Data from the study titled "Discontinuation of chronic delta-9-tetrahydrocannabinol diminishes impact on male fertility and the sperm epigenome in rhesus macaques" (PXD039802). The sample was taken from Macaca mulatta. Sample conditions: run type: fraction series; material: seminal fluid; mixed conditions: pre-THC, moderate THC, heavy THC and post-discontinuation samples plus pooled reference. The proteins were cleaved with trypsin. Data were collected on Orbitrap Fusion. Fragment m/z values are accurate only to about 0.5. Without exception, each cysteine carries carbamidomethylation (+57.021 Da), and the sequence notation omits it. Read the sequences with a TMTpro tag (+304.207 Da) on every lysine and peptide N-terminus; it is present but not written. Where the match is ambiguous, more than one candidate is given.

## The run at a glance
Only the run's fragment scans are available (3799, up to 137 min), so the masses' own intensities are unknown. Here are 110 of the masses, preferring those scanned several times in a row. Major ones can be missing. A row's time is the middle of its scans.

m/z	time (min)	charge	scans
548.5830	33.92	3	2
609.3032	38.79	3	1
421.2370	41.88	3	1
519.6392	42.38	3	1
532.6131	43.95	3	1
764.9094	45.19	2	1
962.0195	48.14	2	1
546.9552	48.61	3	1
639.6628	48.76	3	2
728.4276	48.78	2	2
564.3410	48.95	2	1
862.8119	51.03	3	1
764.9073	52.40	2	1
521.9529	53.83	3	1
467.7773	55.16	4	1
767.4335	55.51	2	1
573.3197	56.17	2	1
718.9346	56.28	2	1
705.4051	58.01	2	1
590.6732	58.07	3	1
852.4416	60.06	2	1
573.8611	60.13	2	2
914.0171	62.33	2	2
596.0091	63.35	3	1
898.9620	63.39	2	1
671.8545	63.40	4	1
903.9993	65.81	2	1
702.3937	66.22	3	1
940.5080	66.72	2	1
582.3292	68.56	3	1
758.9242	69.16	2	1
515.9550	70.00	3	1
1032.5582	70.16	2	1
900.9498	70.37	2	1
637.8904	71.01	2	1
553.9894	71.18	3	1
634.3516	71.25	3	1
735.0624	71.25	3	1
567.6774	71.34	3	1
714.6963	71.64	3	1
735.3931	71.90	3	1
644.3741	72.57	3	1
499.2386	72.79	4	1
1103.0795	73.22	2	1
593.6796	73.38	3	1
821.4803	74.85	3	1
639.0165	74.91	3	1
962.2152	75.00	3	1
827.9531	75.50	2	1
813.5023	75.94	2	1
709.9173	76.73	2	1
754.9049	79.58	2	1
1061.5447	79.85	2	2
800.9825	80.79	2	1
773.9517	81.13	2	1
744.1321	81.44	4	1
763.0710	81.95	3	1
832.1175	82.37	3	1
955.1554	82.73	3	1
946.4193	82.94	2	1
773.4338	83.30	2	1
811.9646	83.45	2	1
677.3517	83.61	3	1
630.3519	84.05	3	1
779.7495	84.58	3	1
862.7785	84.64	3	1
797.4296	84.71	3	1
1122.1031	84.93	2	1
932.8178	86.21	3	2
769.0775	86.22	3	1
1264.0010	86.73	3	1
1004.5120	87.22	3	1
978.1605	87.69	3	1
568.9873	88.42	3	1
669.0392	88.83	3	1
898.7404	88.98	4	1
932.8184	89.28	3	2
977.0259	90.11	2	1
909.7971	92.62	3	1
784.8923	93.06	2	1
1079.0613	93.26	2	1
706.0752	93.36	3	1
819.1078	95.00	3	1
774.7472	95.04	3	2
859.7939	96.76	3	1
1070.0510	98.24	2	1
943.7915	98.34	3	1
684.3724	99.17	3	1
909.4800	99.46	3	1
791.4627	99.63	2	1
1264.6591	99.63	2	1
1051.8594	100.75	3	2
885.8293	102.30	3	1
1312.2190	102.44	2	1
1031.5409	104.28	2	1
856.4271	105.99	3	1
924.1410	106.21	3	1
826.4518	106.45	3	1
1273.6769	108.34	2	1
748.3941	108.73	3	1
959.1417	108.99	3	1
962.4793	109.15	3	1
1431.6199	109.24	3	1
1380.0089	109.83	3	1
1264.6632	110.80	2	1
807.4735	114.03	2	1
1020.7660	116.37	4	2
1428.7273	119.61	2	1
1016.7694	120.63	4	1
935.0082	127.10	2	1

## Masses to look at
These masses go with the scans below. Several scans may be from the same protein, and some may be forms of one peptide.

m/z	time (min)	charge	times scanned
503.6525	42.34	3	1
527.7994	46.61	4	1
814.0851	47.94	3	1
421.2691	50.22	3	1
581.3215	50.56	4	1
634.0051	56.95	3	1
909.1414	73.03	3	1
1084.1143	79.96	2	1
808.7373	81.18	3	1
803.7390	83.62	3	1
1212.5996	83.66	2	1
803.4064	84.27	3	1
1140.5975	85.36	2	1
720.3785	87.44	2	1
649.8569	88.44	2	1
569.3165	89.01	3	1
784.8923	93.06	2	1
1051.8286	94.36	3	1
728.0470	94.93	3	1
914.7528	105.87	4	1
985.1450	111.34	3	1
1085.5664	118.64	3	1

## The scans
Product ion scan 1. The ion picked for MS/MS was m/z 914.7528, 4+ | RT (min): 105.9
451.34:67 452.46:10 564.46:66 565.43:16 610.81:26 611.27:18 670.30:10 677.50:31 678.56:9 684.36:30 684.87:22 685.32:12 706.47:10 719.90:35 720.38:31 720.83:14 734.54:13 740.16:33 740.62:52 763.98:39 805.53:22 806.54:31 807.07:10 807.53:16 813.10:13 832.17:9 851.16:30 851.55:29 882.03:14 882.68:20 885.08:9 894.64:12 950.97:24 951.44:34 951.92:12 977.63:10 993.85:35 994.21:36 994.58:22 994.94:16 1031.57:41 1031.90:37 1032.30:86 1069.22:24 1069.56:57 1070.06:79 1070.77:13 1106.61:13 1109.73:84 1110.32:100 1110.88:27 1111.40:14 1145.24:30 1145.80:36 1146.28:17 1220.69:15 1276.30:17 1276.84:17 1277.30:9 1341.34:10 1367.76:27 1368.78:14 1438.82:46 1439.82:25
Best candidate: DATNVGDEGGFAPNILENKEGLELLK 99%
Source protein: phosphopyruvate hydratase (ENO1, A0A5F8A477)
What each peak is: 451.34: y1 | 452.46: y1 13C | 564.46: y2 | 565.43: y2 13C | 677.50: y3 | 678.56: y3 13C | 706.47: b4 | 740.16: y14 3+ | 763.98: y15 3+ | 805.53: b5 | 806.54: y4 | 813.10: y16 3+ | 832.17: y17 3+ | 851.16: y18 3+ | 882.03: b15 2+ | 951.44: y21 3+ | 977.63: b7 | 994.21: b17-H2O 2+ | 1106.61: b8 | 1109.73: y14 2+ | 1145.24: y15 2+ | 1220.69: b10 | 1367.76: b11 | 1368.78: b11 13C | 1438.82: b12 | 1439.82: b12 13C

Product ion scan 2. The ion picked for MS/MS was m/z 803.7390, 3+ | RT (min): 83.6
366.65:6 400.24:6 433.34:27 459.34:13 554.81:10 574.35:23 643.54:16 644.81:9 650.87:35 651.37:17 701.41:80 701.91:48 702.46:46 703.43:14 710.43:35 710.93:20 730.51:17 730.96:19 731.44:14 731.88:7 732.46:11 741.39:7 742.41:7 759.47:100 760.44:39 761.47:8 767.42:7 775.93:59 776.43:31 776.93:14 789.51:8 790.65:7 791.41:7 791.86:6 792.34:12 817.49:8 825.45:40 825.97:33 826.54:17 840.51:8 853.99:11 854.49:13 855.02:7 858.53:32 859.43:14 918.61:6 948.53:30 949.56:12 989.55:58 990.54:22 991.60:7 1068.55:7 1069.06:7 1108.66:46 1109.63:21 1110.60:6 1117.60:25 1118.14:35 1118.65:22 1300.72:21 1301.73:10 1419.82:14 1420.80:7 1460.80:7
Best candidate: QPLSSMCPTIMVGQDGQVR isolated at M+1 90%
Source protein: Glutathione hydrolase (LOC700936, A0A5F7ZVA7)
What each peak is: 433.34: b1 | 459.34: y4 | 554.81: b7 2+ | 574.35: y5 | 643.54: b3 | 644.81: b9-H2O 2+ | 650.87: y12 2+ | 701.41: b10-H2O 2+ | 702.46: y6 | 703.43: y6 13C | 710.43: b10 2+ | 730.51: b4 | 730.96: y13 2+ | 741.39: y7-H2O | 742.41: y7-NH3 | 759.47: y7 | 760.44: y7 13C | 775.93: b11 2+ | 789.51: a5 | 817.49: b5 | 825.45: b12 2+ | 840.51: y8-H2O | 853.99: b13 2+ | 858.53: y8 | 859.43: y8 13C | 948.53: b6 | 949.56: b6 13C | 989.55: y9 | 990.54: y9 13C | 1108.66: b7 or b18-H2O 2+ | 1117.60: b18 2+ | 1300.72: y12 | 1301.73: y12 13C | 1419.82: b10 | 1420.80: b10 13C | 1460.80: y13

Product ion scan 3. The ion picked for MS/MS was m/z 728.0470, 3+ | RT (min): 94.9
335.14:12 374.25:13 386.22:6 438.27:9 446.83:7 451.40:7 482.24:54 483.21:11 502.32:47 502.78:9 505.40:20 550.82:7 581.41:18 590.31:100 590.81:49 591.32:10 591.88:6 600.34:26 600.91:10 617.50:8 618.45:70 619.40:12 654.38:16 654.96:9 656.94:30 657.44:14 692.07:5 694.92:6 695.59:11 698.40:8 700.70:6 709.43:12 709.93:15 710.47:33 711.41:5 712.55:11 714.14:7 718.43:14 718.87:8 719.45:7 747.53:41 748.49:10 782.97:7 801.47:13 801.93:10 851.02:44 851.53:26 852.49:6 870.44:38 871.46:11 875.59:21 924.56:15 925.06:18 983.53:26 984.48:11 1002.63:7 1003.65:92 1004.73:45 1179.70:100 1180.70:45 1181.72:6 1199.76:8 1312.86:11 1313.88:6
Best candidate: TVIEQQPVLCEVFCR 99%
Source protein: Glutathione hydrolase (LOC700936, A0A5F7ZVA7)
What each peak is: 335.14: y2 | 482.24: y3 | 483.21: y3 13C | 502.32: b6 2+ | 505.40: b2 | 550.82: b7 2+ | 581.41: y4 | 590.31: y9 2+ | 618.45: b3 | 619.40: b3 13C | 654.38: y10 2+ | 656.94: b9 2+ | 709.43: y11-H2O 2+ | 710.47: y5 | 711.41: y5 13C | 718.43: y11 2+ | 747.53: b4 | 748.49: b4 13C | 782.97: y12 2+ | 801.47: b11 2+ | 851.02: b12 2+ | 870.44: y6 | 871.46: y6 13C | 875.59: b5 | 924.56: b13 2+ | 983.53: y7 | 984.48: y7 13C | 1003.65: b6 | 1179.70: y9 | 1180.70: y9 13C | 1199.76: b8 | 1312.86: b9 | 1313.88: b9 13C

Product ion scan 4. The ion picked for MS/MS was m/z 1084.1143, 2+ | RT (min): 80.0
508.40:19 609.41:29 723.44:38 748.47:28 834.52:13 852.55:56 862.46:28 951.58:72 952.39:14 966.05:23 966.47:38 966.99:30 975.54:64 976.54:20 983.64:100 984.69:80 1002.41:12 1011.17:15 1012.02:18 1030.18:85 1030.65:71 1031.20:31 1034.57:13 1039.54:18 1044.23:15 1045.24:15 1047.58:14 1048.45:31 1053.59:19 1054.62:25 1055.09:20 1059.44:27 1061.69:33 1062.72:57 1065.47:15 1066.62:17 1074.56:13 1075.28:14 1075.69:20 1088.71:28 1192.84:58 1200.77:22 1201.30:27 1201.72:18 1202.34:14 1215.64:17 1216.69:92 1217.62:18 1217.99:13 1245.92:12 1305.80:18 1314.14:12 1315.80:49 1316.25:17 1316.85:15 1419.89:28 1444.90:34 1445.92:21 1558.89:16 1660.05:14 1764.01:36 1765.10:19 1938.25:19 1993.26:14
Best candidate: VNTENLLQVENTGK 99%
Source protein: Phenazine biosynthesis-like domain-containing protein (PBLD, A0A1D5R8Z0)
What each peak is: 508.40: y2 | 609.41: y3 | 723.44: y4 | 748.47: b4 | 834.52: a5 or y5-H2O | 852.55: y5 | 862.46: b5 | 951.58: y6 | 952.39: y6 13C | 975.54: b6 | 976.54: b6 13C | 1075.28: parent-H2O 2+ | 1088.71: b7 | 1192.84: y8 | 1216.69: b8 | 1217.62: b8 13C | 1305.80: y9 | 1315.80: b9 | 1419.89: y10 | 1444.90: b10 | 1445.92: b10 13C | 1558.89: b11 | 1660.05: b12 | 1764.01: y13 | 1765.10: y13 13C

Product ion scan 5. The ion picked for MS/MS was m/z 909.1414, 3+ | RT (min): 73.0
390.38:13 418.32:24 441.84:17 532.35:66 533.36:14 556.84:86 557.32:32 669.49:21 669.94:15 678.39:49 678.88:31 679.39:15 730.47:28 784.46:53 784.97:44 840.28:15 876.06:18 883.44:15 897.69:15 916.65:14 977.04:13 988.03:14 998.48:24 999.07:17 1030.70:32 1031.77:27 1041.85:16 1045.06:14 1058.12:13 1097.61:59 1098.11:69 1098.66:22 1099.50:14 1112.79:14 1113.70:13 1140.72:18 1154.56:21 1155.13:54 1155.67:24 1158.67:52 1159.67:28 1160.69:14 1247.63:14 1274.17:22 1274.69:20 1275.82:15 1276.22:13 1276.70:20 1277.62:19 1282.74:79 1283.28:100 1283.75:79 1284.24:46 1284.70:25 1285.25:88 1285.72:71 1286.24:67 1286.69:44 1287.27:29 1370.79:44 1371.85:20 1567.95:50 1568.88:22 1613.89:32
Best candidate: LNPTWNQPDQDTEAGFKR 99%
Source protein: MYG1 protein (C12orf10, H9EWT3)
What each peak is: 390.38: a1 | 418.32: b1 | 441.84: y5 2+ | 532.35: b2 | 533.36: b2 13C | 556.84: y7 2+ | 669.49: y9-H2O 2+ | 678.39: y9 2+ | 730.47: b4 | 784.46: y11 2+ | 916.65: b5 | 998.48: y14 2+ | 1030.70: b6 | 1031.77: b6 13C | 1097.61: y16 2+ | 1112.79: y7 | 1113.70: y7 13C | 1140.72: b7-H2O | 1154.56: y17 2+ | 1158.67: b7 | 1159.67: b7 13C | 1276.22: b17 2+ | 1370.79: b9 | 1371.85: b9 13C | 1567.95: y11 | 1568.88: y11 13C | 1613.89: b11

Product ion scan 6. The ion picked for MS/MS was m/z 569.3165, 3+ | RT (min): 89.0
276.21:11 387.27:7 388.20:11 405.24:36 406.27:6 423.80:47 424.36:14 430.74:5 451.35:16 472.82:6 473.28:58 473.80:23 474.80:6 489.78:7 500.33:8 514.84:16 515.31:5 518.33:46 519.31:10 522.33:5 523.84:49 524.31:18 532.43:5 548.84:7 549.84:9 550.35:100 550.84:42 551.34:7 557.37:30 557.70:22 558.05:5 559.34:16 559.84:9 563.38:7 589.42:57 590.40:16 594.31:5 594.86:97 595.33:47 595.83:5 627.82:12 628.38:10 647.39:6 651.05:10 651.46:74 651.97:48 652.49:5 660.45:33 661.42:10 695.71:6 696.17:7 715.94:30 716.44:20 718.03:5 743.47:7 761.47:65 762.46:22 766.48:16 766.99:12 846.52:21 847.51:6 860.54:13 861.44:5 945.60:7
Best candidate: NIDQAVTAALETR 99%
Source protein: Glutathione hydrolase (LOC700936, A0A5F7ZVA7)
What each peak is: 276.21: y2 | 387.27: y3-H2O | 388.20: y3-NH3 | 405.24: y3 | 406.27: y3 13C | 430.74: y8 2+ | 473.28: b6 2+ | 500.33: y4-H2O | 514.84: b7-H2O 2+ | 518.33: y4 | 519.31: y4 13C | 523.84: b7 2+ | 532.43: b2 | 550.35: b8-H2O 2+ | 559.34: b8 2+ | 589.42: y5 | 590.40: y5 13C | 594.86: b9 2+ | 647.39: b3 | 651.46: b10 2+ | 660.45: y6 | 661.42: y6 13C | 715.94: b11 2+ | 743.47: y7-H2O | 761.47: y7 | 762.46: y7 13C | 766.48: b12 2+ | 846.52: b5 | 847.51: b5 13C | 860.54: y8 | 861.44: y8 13C | 945.60: b6

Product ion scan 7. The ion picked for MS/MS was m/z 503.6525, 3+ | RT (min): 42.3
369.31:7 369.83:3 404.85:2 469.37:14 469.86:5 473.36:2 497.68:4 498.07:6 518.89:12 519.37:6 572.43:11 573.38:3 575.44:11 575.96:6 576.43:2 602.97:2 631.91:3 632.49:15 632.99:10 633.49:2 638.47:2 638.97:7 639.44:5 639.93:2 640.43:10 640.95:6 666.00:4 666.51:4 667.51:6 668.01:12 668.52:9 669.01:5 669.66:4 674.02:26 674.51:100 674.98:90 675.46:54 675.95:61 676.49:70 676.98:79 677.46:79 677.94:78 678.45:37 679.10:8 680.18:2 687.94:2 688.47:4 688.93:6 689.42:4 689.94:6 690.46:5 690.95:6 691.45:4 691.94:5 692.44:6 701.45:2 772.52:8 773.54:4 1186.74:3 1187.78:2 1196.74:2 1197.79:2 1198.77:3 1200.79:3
Best candidate: KAEVINAR 90%
Source protein: Glutathione hydrolase (LOC700936, A0A5F7ZVA7)
What each peak is: 369.31: b1 2+ | 404.85: b2 2+ | 469.37: b3 2+ | 473.36: y4 | 518.89: b4 2+ | 572.43: y5 | 573.38: y5 13C | 575.44: b5 2+ | 632.49: b6 2+ | 668.01: b7 2+ | 701.45: y6 | 772.52: y7 | 773.54: y7 13C

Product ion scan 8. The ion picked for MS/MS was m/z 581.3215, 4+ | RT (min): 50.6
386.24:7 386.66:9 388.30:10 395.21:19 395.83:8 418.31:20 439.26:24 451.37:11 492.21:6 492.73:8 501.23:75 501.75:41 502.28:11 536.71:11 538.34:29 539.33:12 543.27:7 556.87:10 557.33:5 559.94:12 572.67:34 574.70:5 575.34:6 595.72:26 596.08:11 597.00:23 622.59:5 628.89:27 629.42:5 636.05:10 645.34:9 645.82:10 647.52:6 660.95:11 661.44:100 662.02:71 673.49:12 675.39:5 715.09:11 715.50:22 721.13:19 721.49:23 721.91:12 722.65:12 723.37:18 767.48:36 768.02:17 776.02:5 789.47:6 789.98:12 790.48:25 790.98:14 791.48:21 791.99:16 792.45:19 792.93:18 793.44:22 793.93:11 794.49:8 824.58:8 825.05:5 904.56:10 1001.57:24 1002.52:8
Best candidate: LPSASKEPDNHVYTR 99%
Source protein: a variant or close relative of Glutathione hydrolase (LOC700936, A0A5F7ZVA7)
What each peak is: 418.31: b1 | 439.26: y3 | 501.23: y8 2+ | 538.34: y4 | 539.33: y4 13C | 597.00: b6 2+ | 661.44: b7 2+ | 673.49: b4 | 675.39: y5 | 767.48: b9 2+ | 789.47: y6 | 824.58: b10 2+ | 904.56: y7 or y13 2+ | 1001.57: y8 | 1002.52: y8 13C

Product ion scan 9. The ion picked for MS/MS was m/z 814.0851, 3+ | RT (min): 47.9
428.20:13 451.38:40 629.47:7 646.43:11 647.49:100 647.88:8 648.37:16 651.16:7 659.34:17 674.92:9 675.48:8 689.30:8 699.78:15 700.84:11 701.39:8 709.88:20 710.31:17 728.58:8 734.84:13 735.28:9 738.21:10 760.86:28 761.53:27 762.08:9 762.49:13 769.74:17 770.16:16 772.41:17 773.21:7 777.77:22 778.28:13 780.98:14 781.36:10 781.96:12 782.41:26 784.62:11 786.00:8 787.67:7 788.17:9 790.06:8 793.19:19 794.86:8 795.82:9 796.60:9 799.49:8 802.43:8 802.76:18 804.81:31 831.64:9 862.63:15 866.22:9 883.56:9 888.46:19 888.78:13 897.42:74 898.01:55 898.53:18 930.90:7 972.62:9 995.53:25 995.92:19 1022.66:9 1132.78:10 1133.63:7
Best candidate: HCVATVCGQTCTNPVK 99%
Source protein: Cysteine-rich motor neuron 1 protein (CRIM1, A0A1D5R699)
What each peak is: 451.38: y1 | 629.47: y3-H2O | 647.49: y3 | 659.34: b9 2+ | 701.39: b3 | 709.88: b10 2+ | 734.84: y10 2+ | 761.53: y4 | 772.41: b4 | 773.21: b4 13C | 784.62: y11 2+ | 790.06: b11 2+ | 862.63: y5 | 897.42: b13 2+ | 972.62: b6 | 995.53: b15 2+ | 1022.66: y6

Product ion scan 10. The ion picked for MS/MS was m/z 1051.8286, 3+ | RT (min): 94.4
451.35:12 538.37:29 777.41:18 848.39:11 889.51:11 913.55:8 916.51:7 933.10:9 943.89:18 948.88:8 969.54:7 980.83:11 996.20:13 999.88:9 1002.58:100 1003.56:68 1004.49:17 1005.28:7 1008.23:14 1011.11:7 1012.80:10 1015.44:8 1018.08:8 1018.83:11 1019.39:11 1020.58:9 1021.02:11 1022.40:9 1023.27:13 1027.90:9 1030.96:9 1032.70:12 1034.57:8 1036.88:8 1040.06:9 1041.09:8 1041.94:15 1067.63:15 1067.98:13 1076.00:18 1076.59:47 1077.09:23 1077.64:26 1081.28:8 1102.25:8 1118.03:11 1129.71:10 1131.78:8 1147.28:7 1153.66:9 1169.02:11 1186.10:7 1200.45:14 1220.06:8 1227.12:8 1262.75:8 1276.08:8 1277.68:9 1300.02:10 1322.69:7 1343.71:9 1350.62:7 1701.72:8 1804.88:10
Best candidate: EDGPWIPYQYYSGSCENTYSK isolated at M+1 35%; alternatively EDGPWIPYQYYSGSCEN[Deamidated]TYSK 25%; alternatively EDGPWIPYQ[Deamidated]YYSGSCENTYSK 15%; alternatively something else 25%
Source protein: Laminin subunit gamma-1 (LAMC1, F6WVB2), if the peptide is right
What each peak is for the first candidate: 451.35: y1 | 538.37: y2 | 777.41: b10 2+ | 889.51: b5 | 916.51: y5 | 1002.58: b6 | 1003.56: b6 13C | 1027.90: y14 2+ | 1076.00: y15 2+ | 1262.75: b8

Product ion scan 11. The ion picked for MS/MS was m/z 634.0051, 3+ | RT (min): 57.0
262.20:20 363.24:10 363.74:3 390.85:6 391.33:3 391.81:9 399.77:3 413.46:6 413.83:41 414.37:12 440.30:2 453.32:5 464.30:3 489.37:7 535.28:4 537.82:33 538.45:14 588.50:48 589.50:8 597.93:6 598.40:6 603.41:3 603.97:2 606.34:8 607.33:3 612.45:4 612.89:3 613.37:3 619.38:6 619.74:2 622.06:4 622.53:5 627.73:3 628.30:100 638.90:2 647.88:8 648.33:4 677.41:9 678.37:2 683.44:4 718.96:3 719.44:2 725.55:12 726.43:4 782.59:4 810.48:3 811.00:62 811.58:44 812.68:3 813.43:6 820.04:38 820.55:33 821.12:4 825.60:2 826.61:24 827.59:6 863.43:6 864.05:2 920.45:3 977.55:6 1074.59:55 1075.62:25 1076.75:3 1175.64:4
Best candidate: AIVHTPGGWAAASDSR 99%
Source protein: Glutathione hydrolase (LOC700936, A0A5F7ZVA7)
What each peak is: 262.20: y2 | 363.24: b4 2+ | 413.83: b5 2+ | 464.30: y4 | 535.28: y5 | 537.82: y11 2+ | 588.50: b3 or y12 2+ | 606.34: y6 | 607.33: y6 13C | 612.45: b9 2+ | 628.30: parent-H2O 3+ | 647.88: b10 2+ or y13-H2O 2+ | 677.41: y7 | 678.37: y7 13C | 683.44: b11 2+ | 718.96: b12 2+ | 725.55: b4 | 726.43: b4 13C | 811.00: b14-H2O 2+ | 820.04: b14 2+ | 826.61: b5 | 827.59: b5 13C | 863.43: y8 | 920.45: y9 | 977.55: y10 | 1074.59: y11 | 1075.62: y11 13C | 1175.64: y12

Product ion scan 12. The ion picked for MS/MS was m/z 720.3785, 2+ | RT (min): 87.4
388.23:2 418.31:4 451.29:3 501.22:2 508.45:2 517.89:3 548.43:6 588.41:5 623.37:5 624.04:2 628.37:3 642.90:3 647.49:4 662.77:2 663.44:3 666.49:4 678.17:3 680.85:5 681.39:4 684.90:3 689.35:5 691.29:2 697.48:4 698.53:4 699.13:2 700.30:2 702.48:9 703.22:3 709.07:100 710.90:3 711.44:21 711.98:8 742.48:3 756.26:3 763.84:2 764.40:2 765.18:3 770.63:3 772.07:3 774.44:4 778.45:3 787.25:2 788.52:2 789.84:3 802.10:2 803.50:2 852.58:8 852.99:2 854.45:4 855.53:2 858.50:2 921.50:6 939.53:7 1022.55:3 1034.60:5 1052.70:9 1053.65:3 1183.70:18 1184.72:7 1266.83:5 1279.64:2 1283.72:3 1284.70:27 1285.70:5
Best candidate: LTFGESLMTH 99%
Source protein: Bleomycin hydrolase (BLMH, H9ER37)
What each peak is: 388.23: y3 | 418.31: b1 | 588.41: y5 | 666.49: b3 | 711.44: parent-H2O 2+ | 774.44: y7 | 852.58: b5 | 939.53: b6 | 1022.55: y9 | 1034.60: b7-H2O | 1052.70: b7 | 1053.65: b7 13C | 1183.70: b8 | 1184.72: b8 13C | 1266.83: b9-H2O | 1284.70: b9 | 1285.70: b9 13C

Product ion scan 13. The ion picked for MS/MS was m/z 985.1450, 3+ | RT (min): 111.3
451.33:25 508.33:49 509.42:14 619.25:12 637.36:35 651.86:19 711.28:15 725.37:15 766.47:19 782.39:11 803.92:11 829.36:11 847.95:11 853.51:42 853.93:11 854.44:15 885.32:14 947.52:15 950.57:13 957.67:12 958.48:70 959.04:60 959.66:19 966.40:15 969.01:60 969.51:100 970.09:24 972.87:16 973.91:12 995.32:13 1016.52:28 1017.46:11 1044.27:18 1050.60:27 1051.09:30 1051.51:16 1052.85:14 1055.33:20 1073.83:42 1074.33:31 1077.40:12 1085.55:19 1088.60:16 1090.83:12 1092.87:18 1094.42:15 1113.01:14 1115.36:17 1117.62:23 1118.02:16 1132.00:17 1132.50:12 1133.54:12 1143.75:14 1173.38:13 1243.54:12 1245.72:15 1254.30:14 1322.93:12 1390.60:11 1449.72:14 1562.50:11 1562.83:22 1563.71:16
Best candidate: CNENYTTDFIFNLYSEEGK isolated at M+1 85%; alternatively something else 15%
Source protein: ATP-dependent 6-phosphofructokinase (PFKM, F6WXS8)
What each peak is: 451.33: y1 | 508.33: y2 | 509.42: y2 13C | 637.36: y3 | 725.37: b9 2+ | 766.47: y4 | 853.51: y5 | 969.01: b13 2+ | 1016.52: y6 | 1017.46: y6 13C | 1050.60: b14 2+ | 1243.54: y8 | 1390.60: y9 | 1449.72: b9 | 1562.83: b10 | 1563.71: b10 13C

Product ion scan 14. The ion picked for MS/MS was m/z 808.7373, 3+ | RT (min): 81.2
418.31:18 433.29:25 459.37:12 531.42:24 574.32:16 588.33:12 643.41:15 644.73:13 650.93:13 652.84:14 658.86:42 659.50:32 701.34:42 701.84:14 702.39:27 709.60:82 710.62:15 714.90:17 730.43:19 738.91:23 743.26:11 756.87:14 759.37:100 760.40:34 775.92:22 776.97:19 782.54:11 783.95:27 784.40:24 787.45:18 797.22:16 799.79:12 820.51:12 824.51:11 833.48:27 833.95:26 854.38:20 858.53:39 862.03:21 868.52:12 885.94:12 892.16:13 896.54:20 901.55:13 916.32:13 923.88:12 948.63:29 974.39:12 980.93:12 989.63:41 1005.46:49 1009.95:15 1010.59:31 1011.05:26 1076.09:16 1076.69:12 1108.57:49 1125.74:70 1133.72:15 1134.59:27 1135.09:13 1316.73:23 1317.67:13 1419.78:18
Best candidate: QPLSSMCPTIM[Oxidation]VGQDGQVR 99%
Source protein: Glutathione hydrolase (LOC700936, A0A5F7ZVA7)
What each peak is: 433.29: b1 | 459.37: y4 | 574.32: y5 | 643.41: b3 | 658.86: y12 2+ | 701.34: b10-H2O 2+ | 702.39: y6 | 730.43: b4 | 738.91: y13 2+ | 759.37: y7 | 760.40: y7 13C | 783.95: b11 2+ | 824.51: b12-H2O 2+ | 833.48: b12 2+ | 858.53: y8 | 862.03: b13 2+ | 948.63: b6 | 1005.46: y9 | 1076.09: b17 2+ | 1108.57: b7 | 1125.74: b18 2+ | 1316.73: y12 | 1317.67: y12 13C | 1419.78: b10

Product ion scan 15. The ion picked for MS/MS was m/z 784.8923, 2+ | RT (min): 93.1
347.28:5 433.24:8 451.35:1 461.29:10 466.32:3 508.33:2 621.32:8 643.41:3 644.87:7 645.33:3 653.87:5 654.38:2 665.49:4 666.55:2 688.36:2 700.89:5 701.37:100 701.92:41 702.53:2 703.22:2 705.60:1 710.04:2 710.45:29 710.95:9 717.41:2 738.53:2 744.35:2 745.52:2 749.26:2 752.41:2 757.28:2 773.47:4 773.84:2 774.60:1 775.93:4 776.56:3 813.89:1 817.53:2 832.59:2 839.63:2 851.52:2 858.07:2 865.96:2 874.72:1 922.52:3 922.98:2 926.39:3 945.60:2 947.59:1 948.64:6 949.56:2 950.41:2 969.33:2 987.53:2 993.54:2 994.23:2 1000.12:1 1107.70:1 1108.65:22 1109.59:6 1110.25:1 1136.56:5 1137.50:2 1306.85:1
Compared with scan 14, the neutral mass is about 855.42 Da lighter. Recurring here: scan 14's b1, b3, b6 and b7. Shifted by that mass: scan 14's y12 to 461.29 (y4 here).
Best candidate: QPLSSMCPTIM 99%
Source protein: Glutathione hydrolase (LOC700936, A0A5F7ZVA7)
What each peak is: 433.24: b1 | 461.29: y4 | 621.32: y5 | 643.41: b3 | 775.93: parent-H2O 2+ | 926.39: y8 | 948.64: b6 | 949.56: b6 13C | 1108.65: b7 | 1109.59: b7 13C | 1136.56: y10 | 1137.50: y10 13C

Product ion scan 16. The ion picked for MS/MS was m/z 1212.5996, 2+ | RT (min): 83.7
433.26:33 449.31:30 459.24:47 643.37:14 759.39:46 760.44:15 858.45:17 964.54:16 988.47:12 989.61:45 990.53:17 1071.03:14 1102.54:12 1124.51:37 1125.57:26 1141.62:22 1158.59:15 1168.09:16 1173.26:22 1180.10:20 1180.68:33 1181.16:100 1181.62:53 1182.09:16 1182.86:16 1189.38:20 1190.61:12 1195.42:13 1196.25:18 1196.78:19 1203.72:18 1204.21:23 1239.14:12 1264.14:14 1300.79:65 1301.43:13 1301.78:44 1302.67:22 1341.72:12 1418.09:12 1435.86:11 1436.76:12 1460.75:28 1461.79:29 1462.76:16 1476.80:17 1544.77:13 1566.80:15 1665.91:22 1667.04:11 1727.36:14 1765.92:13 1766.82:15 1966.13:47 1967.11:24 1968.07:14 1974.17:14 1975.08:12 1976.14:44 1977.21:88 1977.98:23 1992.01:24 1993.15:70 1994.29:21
The same neutral mass as scan 14, in a different charge state, but 2 min later. A modification may sit on another residue here, which would move the fragments between the two sites. The peaks in common include that scan's b1, b3, y4, y7 and y8.
Best candidate: QPLSSM[Oxidation]CPTIMVGQDGQVR 99%
Source protein: Glutathione hydrolase (LOC700936, A0A5F7ZVA7)
What each peak is: 433.26: b1 | 459.24: y4 | 643.37: b3 | 759.39: y7 | 760.44: y7 13C | 858.45: y8 | 964.54: b6 | 989.61: y9 | 990.53: y9 13C | 1102.54: y10 | 1124.51: b7 | 1125.57: b7 13C | 1300.79: y12 | 1435.86: b10 | 1436.76: b10 13C | 1460.75: y13 | 1461.79: y13 13C | 1566.80: b11 | 1665.91: b12 | 1667.04: b12 13C | 1966.13: b15 | 1967.11: b15 13C | 1992.01: y18

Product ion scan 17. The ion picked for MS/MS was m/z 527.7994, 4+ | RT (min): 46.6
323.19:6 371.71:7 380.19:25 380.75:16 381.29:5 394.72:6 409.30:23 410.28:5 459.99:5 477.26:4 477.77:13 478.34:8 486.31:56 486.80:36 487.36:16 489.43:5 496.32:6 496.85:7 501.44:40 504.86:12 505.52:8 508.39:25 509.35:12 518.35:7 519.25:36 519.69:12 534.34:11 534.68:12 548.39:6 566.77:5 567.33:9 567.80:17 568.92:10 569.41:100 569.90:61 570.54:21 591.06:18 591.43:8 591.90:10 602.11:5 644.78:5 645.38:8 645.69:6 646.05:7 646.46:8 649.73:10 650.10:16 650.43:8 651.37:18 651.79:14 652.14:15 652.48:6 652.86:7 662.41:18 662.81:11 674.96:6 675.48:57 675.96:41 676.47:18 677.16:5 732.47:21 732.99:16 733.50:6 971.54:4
Best candidate: LASKEPDNHVYAR 99%
Source protein: Glutathione hydrolase (LOC700936, A0A5F7ZVA7)
What each peak is: 323.19: y5 2+ | 380.19: y6 2+ | 409.30: y3 | 410.28: y3 13C | 486.31: y8 2+ | 489.43: b2 | 504.86: b4 2+ | 508.39: y4 | 548.39: a3 | 569.41: b5 2+ | 645.38: y5 | 675.48: b7 2+ | 732.47: b8 2+ | 971.54: y8

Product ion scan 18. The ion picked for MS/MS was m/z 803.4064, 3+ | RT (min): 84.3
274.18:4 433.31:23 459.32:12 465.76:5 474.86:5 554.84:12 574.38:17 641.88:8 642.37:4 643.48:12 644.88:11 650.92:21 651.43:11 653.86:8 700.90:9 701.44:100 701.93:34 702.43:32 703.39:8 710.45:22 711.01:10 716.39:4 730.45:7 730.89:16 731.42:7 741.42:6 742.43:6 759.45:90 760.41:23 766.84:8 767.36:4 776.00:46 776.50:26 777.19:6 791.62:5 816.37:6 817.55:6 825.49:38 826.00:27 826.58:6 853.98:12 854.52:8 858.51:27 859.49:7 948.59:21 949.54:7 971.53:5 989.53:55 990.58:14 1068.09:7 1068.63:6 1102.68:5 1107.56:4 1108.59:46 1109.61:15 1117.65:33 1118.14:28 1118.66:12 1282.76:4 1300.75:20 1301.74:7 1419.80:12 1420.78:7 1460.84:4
Against scan 16, the neutral mass is about 15.99 Da lighter. Recurring here: scan 16's b3, y4, y7, y8, y9, y10, y12 and y13. Shifted by that mass: that scan's b6 to 948.59, b7 to 1108.59, b10 to 1419.80.
Best candidate: QPLSSMCPTIMVGQDGQVR 99%
Source protein: Glutathione hydrolase (LOC700936, A0A5F7ZVA7)
What each peak is: 274.18: y2 | 433.31: b1 | 459.32: y4 | 474.86: b6 2+ | 554.84: b7 2+ | 574.38: y5 | 641.88: y12-H2O 2+ | 643.48: b3 | 644.88: b9-H2O 2+ | 650.92: y12 2+ | 653.86: b9 2+ | 701.44: b10-H2O 2+ | 702.43: y6 | 703.39: y6 13C | 710.45: b10 2+ | 730.45: b4 | 730.89: y13 2+ | 741.42: y7-H2O | 759.45: y7 | 760.41: y7 13C | 776.00: b11 2+ | 825.49: b12 2+ | 853.98: b13 2+ | 858.51: y8 | 859.49: y8 13C | 948.59: b6 | 949.54: b6 13C | 971.53: y9-H2O | 989.53: y9 | 990.58: y9 13C | 1068.09: b17 2+ | 1102.68: y10 | 1108.59: b7 | 1109.61: b7 13C | 1117.65: b18 2+ | 1282.76: y12-H2O | 1300.75: y12 | 1301.74: y12 13C | 1419.80: b10 | 1420.78: b10 13C | 1460.84: y13

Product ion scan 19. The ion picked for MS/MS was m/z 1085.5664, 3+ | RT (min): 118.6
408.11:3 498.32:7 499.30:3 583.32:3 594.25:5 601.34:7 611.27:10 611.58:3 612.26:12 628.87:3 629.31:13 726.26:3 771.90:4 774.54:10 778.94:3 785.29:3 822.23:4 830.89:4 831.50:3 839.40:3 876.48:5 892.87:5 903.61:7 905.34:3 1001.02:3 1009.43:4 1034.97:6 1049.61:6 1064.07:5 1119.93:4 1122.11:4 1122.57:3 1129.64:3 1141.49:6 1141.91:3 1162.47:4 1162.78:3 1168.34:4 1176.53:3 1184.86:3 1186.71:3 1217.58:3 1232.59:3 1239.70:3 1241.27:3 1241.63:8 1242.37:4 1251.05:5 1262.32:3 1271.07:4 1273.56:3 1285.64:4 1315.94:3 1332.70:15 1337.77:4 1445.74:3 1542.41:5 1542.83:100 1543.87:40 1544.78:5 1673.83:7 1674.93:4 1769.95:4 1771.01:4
Best candidate: YDAMALGNHEFDN[Deamidated]GVEGLIEPLLK 50%; alternatively YDAMALGN[Deamidated]HEFDNGVEGLIEPLLK 30%; alternatively something else 20%
Positional isomers that this scan does not fully resolve.
Source protein: 5'-nucleotidase (NT5E, F7GPZ7), if the peptide is right
What each peak is for the first candidate: 583.32: b2 | 774.54: y4 | 785.29: b4 | 903.61: y5 | 1034.97: b16 2+ | 1119.93: b18 2+ | 1122.57: b8-H2O | 1129.64: y7 | 1176.53: b19 2+ | 1186.71: y8 | 1241.27: b20 2+ | 1315.94: y9

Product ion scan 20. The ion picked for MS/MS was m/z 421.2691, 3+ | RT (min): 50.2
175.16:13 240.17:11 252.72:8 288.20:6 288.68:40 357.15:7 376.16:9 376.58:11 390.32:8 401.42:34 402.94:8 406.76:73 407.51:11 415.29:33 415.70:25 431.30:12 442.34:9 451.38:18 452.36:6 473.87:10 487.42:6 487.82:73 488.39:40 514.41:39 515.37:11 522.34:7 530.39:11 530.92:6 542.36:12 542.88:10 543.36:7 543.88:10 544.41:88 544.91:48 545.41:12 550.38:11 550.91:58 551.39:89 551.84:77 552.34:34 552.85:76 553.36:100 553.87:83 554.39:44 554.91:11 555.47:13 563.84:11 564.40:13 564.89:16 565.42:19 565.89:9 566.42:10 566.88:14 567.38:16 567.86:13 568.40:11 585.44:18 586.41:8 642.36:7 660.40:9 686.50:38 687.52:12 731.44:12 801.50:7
Best candidate: RDTALLLR 99%
Source protein: Hormone-sensitive lipase (LIPE, F7EWI0)
What each peak is: 175.16: y1 | 288.20: y2 | 288.68: b2 2+ | 401.42: y3 or y7 2+ | 415.29: parent-H2O 3+ | 431.30: b5 2+ | 487.82: b6 2+ | 514.41: y4 | 515.37: y4 13C | 544.41: b7 2+ | 585.44: y5 | 586.41: y5 13C | 660.40: b3-NH3 | 686.50: y6 | 687.52: y6 13C | 801.50: y7

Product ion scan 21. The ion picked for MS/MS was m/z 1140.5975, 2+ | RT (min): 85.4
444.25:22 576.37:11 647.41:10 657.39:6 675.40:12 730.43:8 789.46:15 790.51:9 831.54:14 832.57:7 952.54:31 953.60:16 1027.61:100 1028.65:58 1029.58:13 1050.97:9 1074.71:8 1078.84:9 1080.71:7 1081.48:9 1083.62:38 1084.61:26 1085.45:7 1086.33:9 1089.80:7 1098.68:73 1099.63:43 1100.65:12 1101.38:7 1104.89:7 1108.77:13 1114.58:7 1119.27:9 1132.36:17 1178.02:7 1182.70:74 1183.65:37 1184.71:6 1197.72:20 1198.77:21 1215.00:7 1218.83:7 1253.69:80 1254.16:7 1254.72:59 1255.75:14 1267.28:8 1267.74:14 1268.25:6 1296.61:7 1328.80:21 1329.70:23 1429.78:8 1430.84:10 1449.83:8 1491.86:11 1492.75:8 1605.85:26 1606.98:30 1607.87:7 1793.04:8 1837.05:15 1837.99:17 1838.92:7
Best candidate: PSSVNYMVAPVTGNDVGIR 99%
Source protein: Syndecan binding protein (SDCBP, A0A1D5RHP0)
What each peak is: 444.25: y4 | 576.37: b3 | 647.41: a4 | 657.39: b4-H2O | 675.40: b4 | 730.43: y7 | 789.46: b5 | 790.51: b5 13C | 831.54: y8 | 832.57: y8 13C | 952.54: b6 | 953.60: b6 13C | 1027.61: y10 | 1028.65: y10 13C | 1080.71: y11-H2O | 1083.62: b7 | 1084.61: b7 13C | 1098.68: y11 | 1099.63: y11 13C | 1182.70: b8 | 1183.65: b8 13C | 1197.72: y12 | 1253.69: b9 | 1328.80: y13 | 1449.83: b11 | 1491.86: y14 | 1492.75: y14 13C | 1605.85: y15 | 1606.98: y15 13C | 1607.87: b13 | 1837.05: b15 | 1837.99: b15 13C

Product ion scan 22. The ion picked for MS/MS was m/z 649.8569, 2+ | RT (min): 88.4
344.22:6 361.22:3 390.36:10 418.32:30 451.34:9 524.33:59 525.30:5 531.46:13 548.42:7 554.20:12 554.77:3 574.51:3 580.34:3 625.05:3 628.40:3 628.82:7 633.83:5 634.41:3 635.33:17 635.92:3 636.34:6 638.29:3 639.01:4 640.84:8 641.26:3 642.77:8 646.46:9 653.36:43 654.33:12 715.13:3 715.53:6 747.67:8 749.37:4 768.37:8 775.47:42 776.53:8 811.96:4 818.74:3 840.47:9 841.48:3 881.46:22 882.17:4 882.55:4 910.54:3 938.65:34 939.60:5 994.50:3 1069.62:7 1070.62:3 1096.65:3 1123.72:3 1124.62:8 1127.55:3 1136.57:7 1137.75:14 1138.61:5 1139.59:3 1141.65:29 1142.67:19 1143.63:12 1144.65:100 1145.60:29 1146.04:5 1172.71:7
Best candidate: ILDEYWR 99%
Source protein: Uromodulin (UMOD, F7E1R3)
What each peak is: 344.22: y2-NH3 | 361.22: y2 | 390.36: a1 | 418.32: b1 | 524.33: y3 | 525.30: y3 13C | 531.46: b2 | 628.40: b3-H2O | 635.33: y4-H2O | 646.46: b3 | 653.36: y4 | 654.33: y4 13C | 768.37: y5 | 775.47: b4 | 776.53: b4 13C | 881.46: y6 | 910.54: a5 | 938.65: b5 | 939.60: b5 13C | 1096.65: a6 | 1124.62: b6

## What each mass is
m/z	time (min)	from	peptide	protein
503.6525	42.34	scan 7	KAEVINAR	Glutathione hydrolase (A0A5F7ZVA7)
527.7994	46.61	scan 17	LASKEPDNHVYAR	Glutathione hydrolase (A0A5F7ZVA7)
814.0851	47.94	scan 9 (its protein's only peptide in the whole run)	HCVATVCGQTCTNPVK	CRIM1 (rests on one peptide)
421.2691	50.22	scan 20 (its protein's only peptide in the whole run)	RDTALLLR	LIPE (rests on one peptide)
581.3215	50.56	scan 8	LPSASKEPDNHVYTR	a variant or close relative of Glutathione hydrolase (A0A5F7ZVA7)
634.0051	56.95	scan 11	AIVHTPGGWAAASDSR	Glutathione hydrolase (A0A5F7ZVA7)
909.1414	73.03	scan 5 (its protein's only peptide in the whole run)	LNPTWNQPDQDTEAGFKR	C12orf10 (rests on one peptide)
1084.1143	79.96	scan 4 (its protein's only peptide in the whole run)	VNTENLLQVENTGK	PBLD (rests on one peptide)
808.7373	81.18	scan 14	QPLSSMCPTIM[Oxidation]VGQDGQVR	Glutathione hydrolase (A0A5F7ZVA7)
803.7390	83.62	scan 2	QPLSSMCPTIMVGQDGQVR isolated at M+1	Glutathione hydrolase (A0A5F7ZVA7)
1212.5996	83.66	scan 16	QPLSSM[Oxidation]CPTIMVGQDGQVR	Glutathione hydrolase (A0A5F7ZVA7)
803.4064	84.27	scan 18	QPLSSMCPTIMVGQDGQVR	Glutathione hydrolase (A0A5F7ZVA7)
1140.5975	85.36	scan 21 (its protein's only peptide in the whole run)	PSSVNYMVAPVTGNDVGIR	SDCBP (rests on one peptide)
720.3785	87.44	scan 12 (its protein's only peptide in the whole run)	LTFGESLMTH	BLMH (rests on one peptide)
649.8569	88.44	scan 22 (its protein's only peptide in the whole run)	ILDEYWR	UMOD (rests on one peptide)
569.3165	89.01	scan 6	NIDQAVTAALETR	Glutathione hydrolase (A0A5F7ZVA7)
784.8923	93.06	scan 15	QPLSSMCPTIM	Glutathione hydrolase (A0A5F7ZVA7)
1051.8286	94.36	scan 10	EDGPWIPYQYYSGSCENTYSK isolated at M+1 (only a guess)	LAMC1, if the peptide is right
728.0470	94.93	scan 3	TVIEQQPVLCEVFCR	Glutathione hydrolase (A0A5F7ZVA7)
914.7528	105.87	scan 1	DATNVGDEGGFAPNILENKEGLELLK	ENO1
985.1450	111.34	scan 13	CNENYTTDFIFNLYSEEGK isolated at M+1	PFKM
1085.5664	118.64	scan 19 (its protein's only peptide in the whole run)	YDAMALGNHEFDN[Deamidated]GVEGLIEPLLK (only a guess)	NT5E, if the peptide is right (rests on one peptide)

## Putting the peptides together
- Scans 2, 3, 6, 7, 8, 11, 14, 15, 16, 17 and 18: 8 peptides of Glutathione hydrolase (LOC700936, A0A5F7ZVA7) or of its close relatives.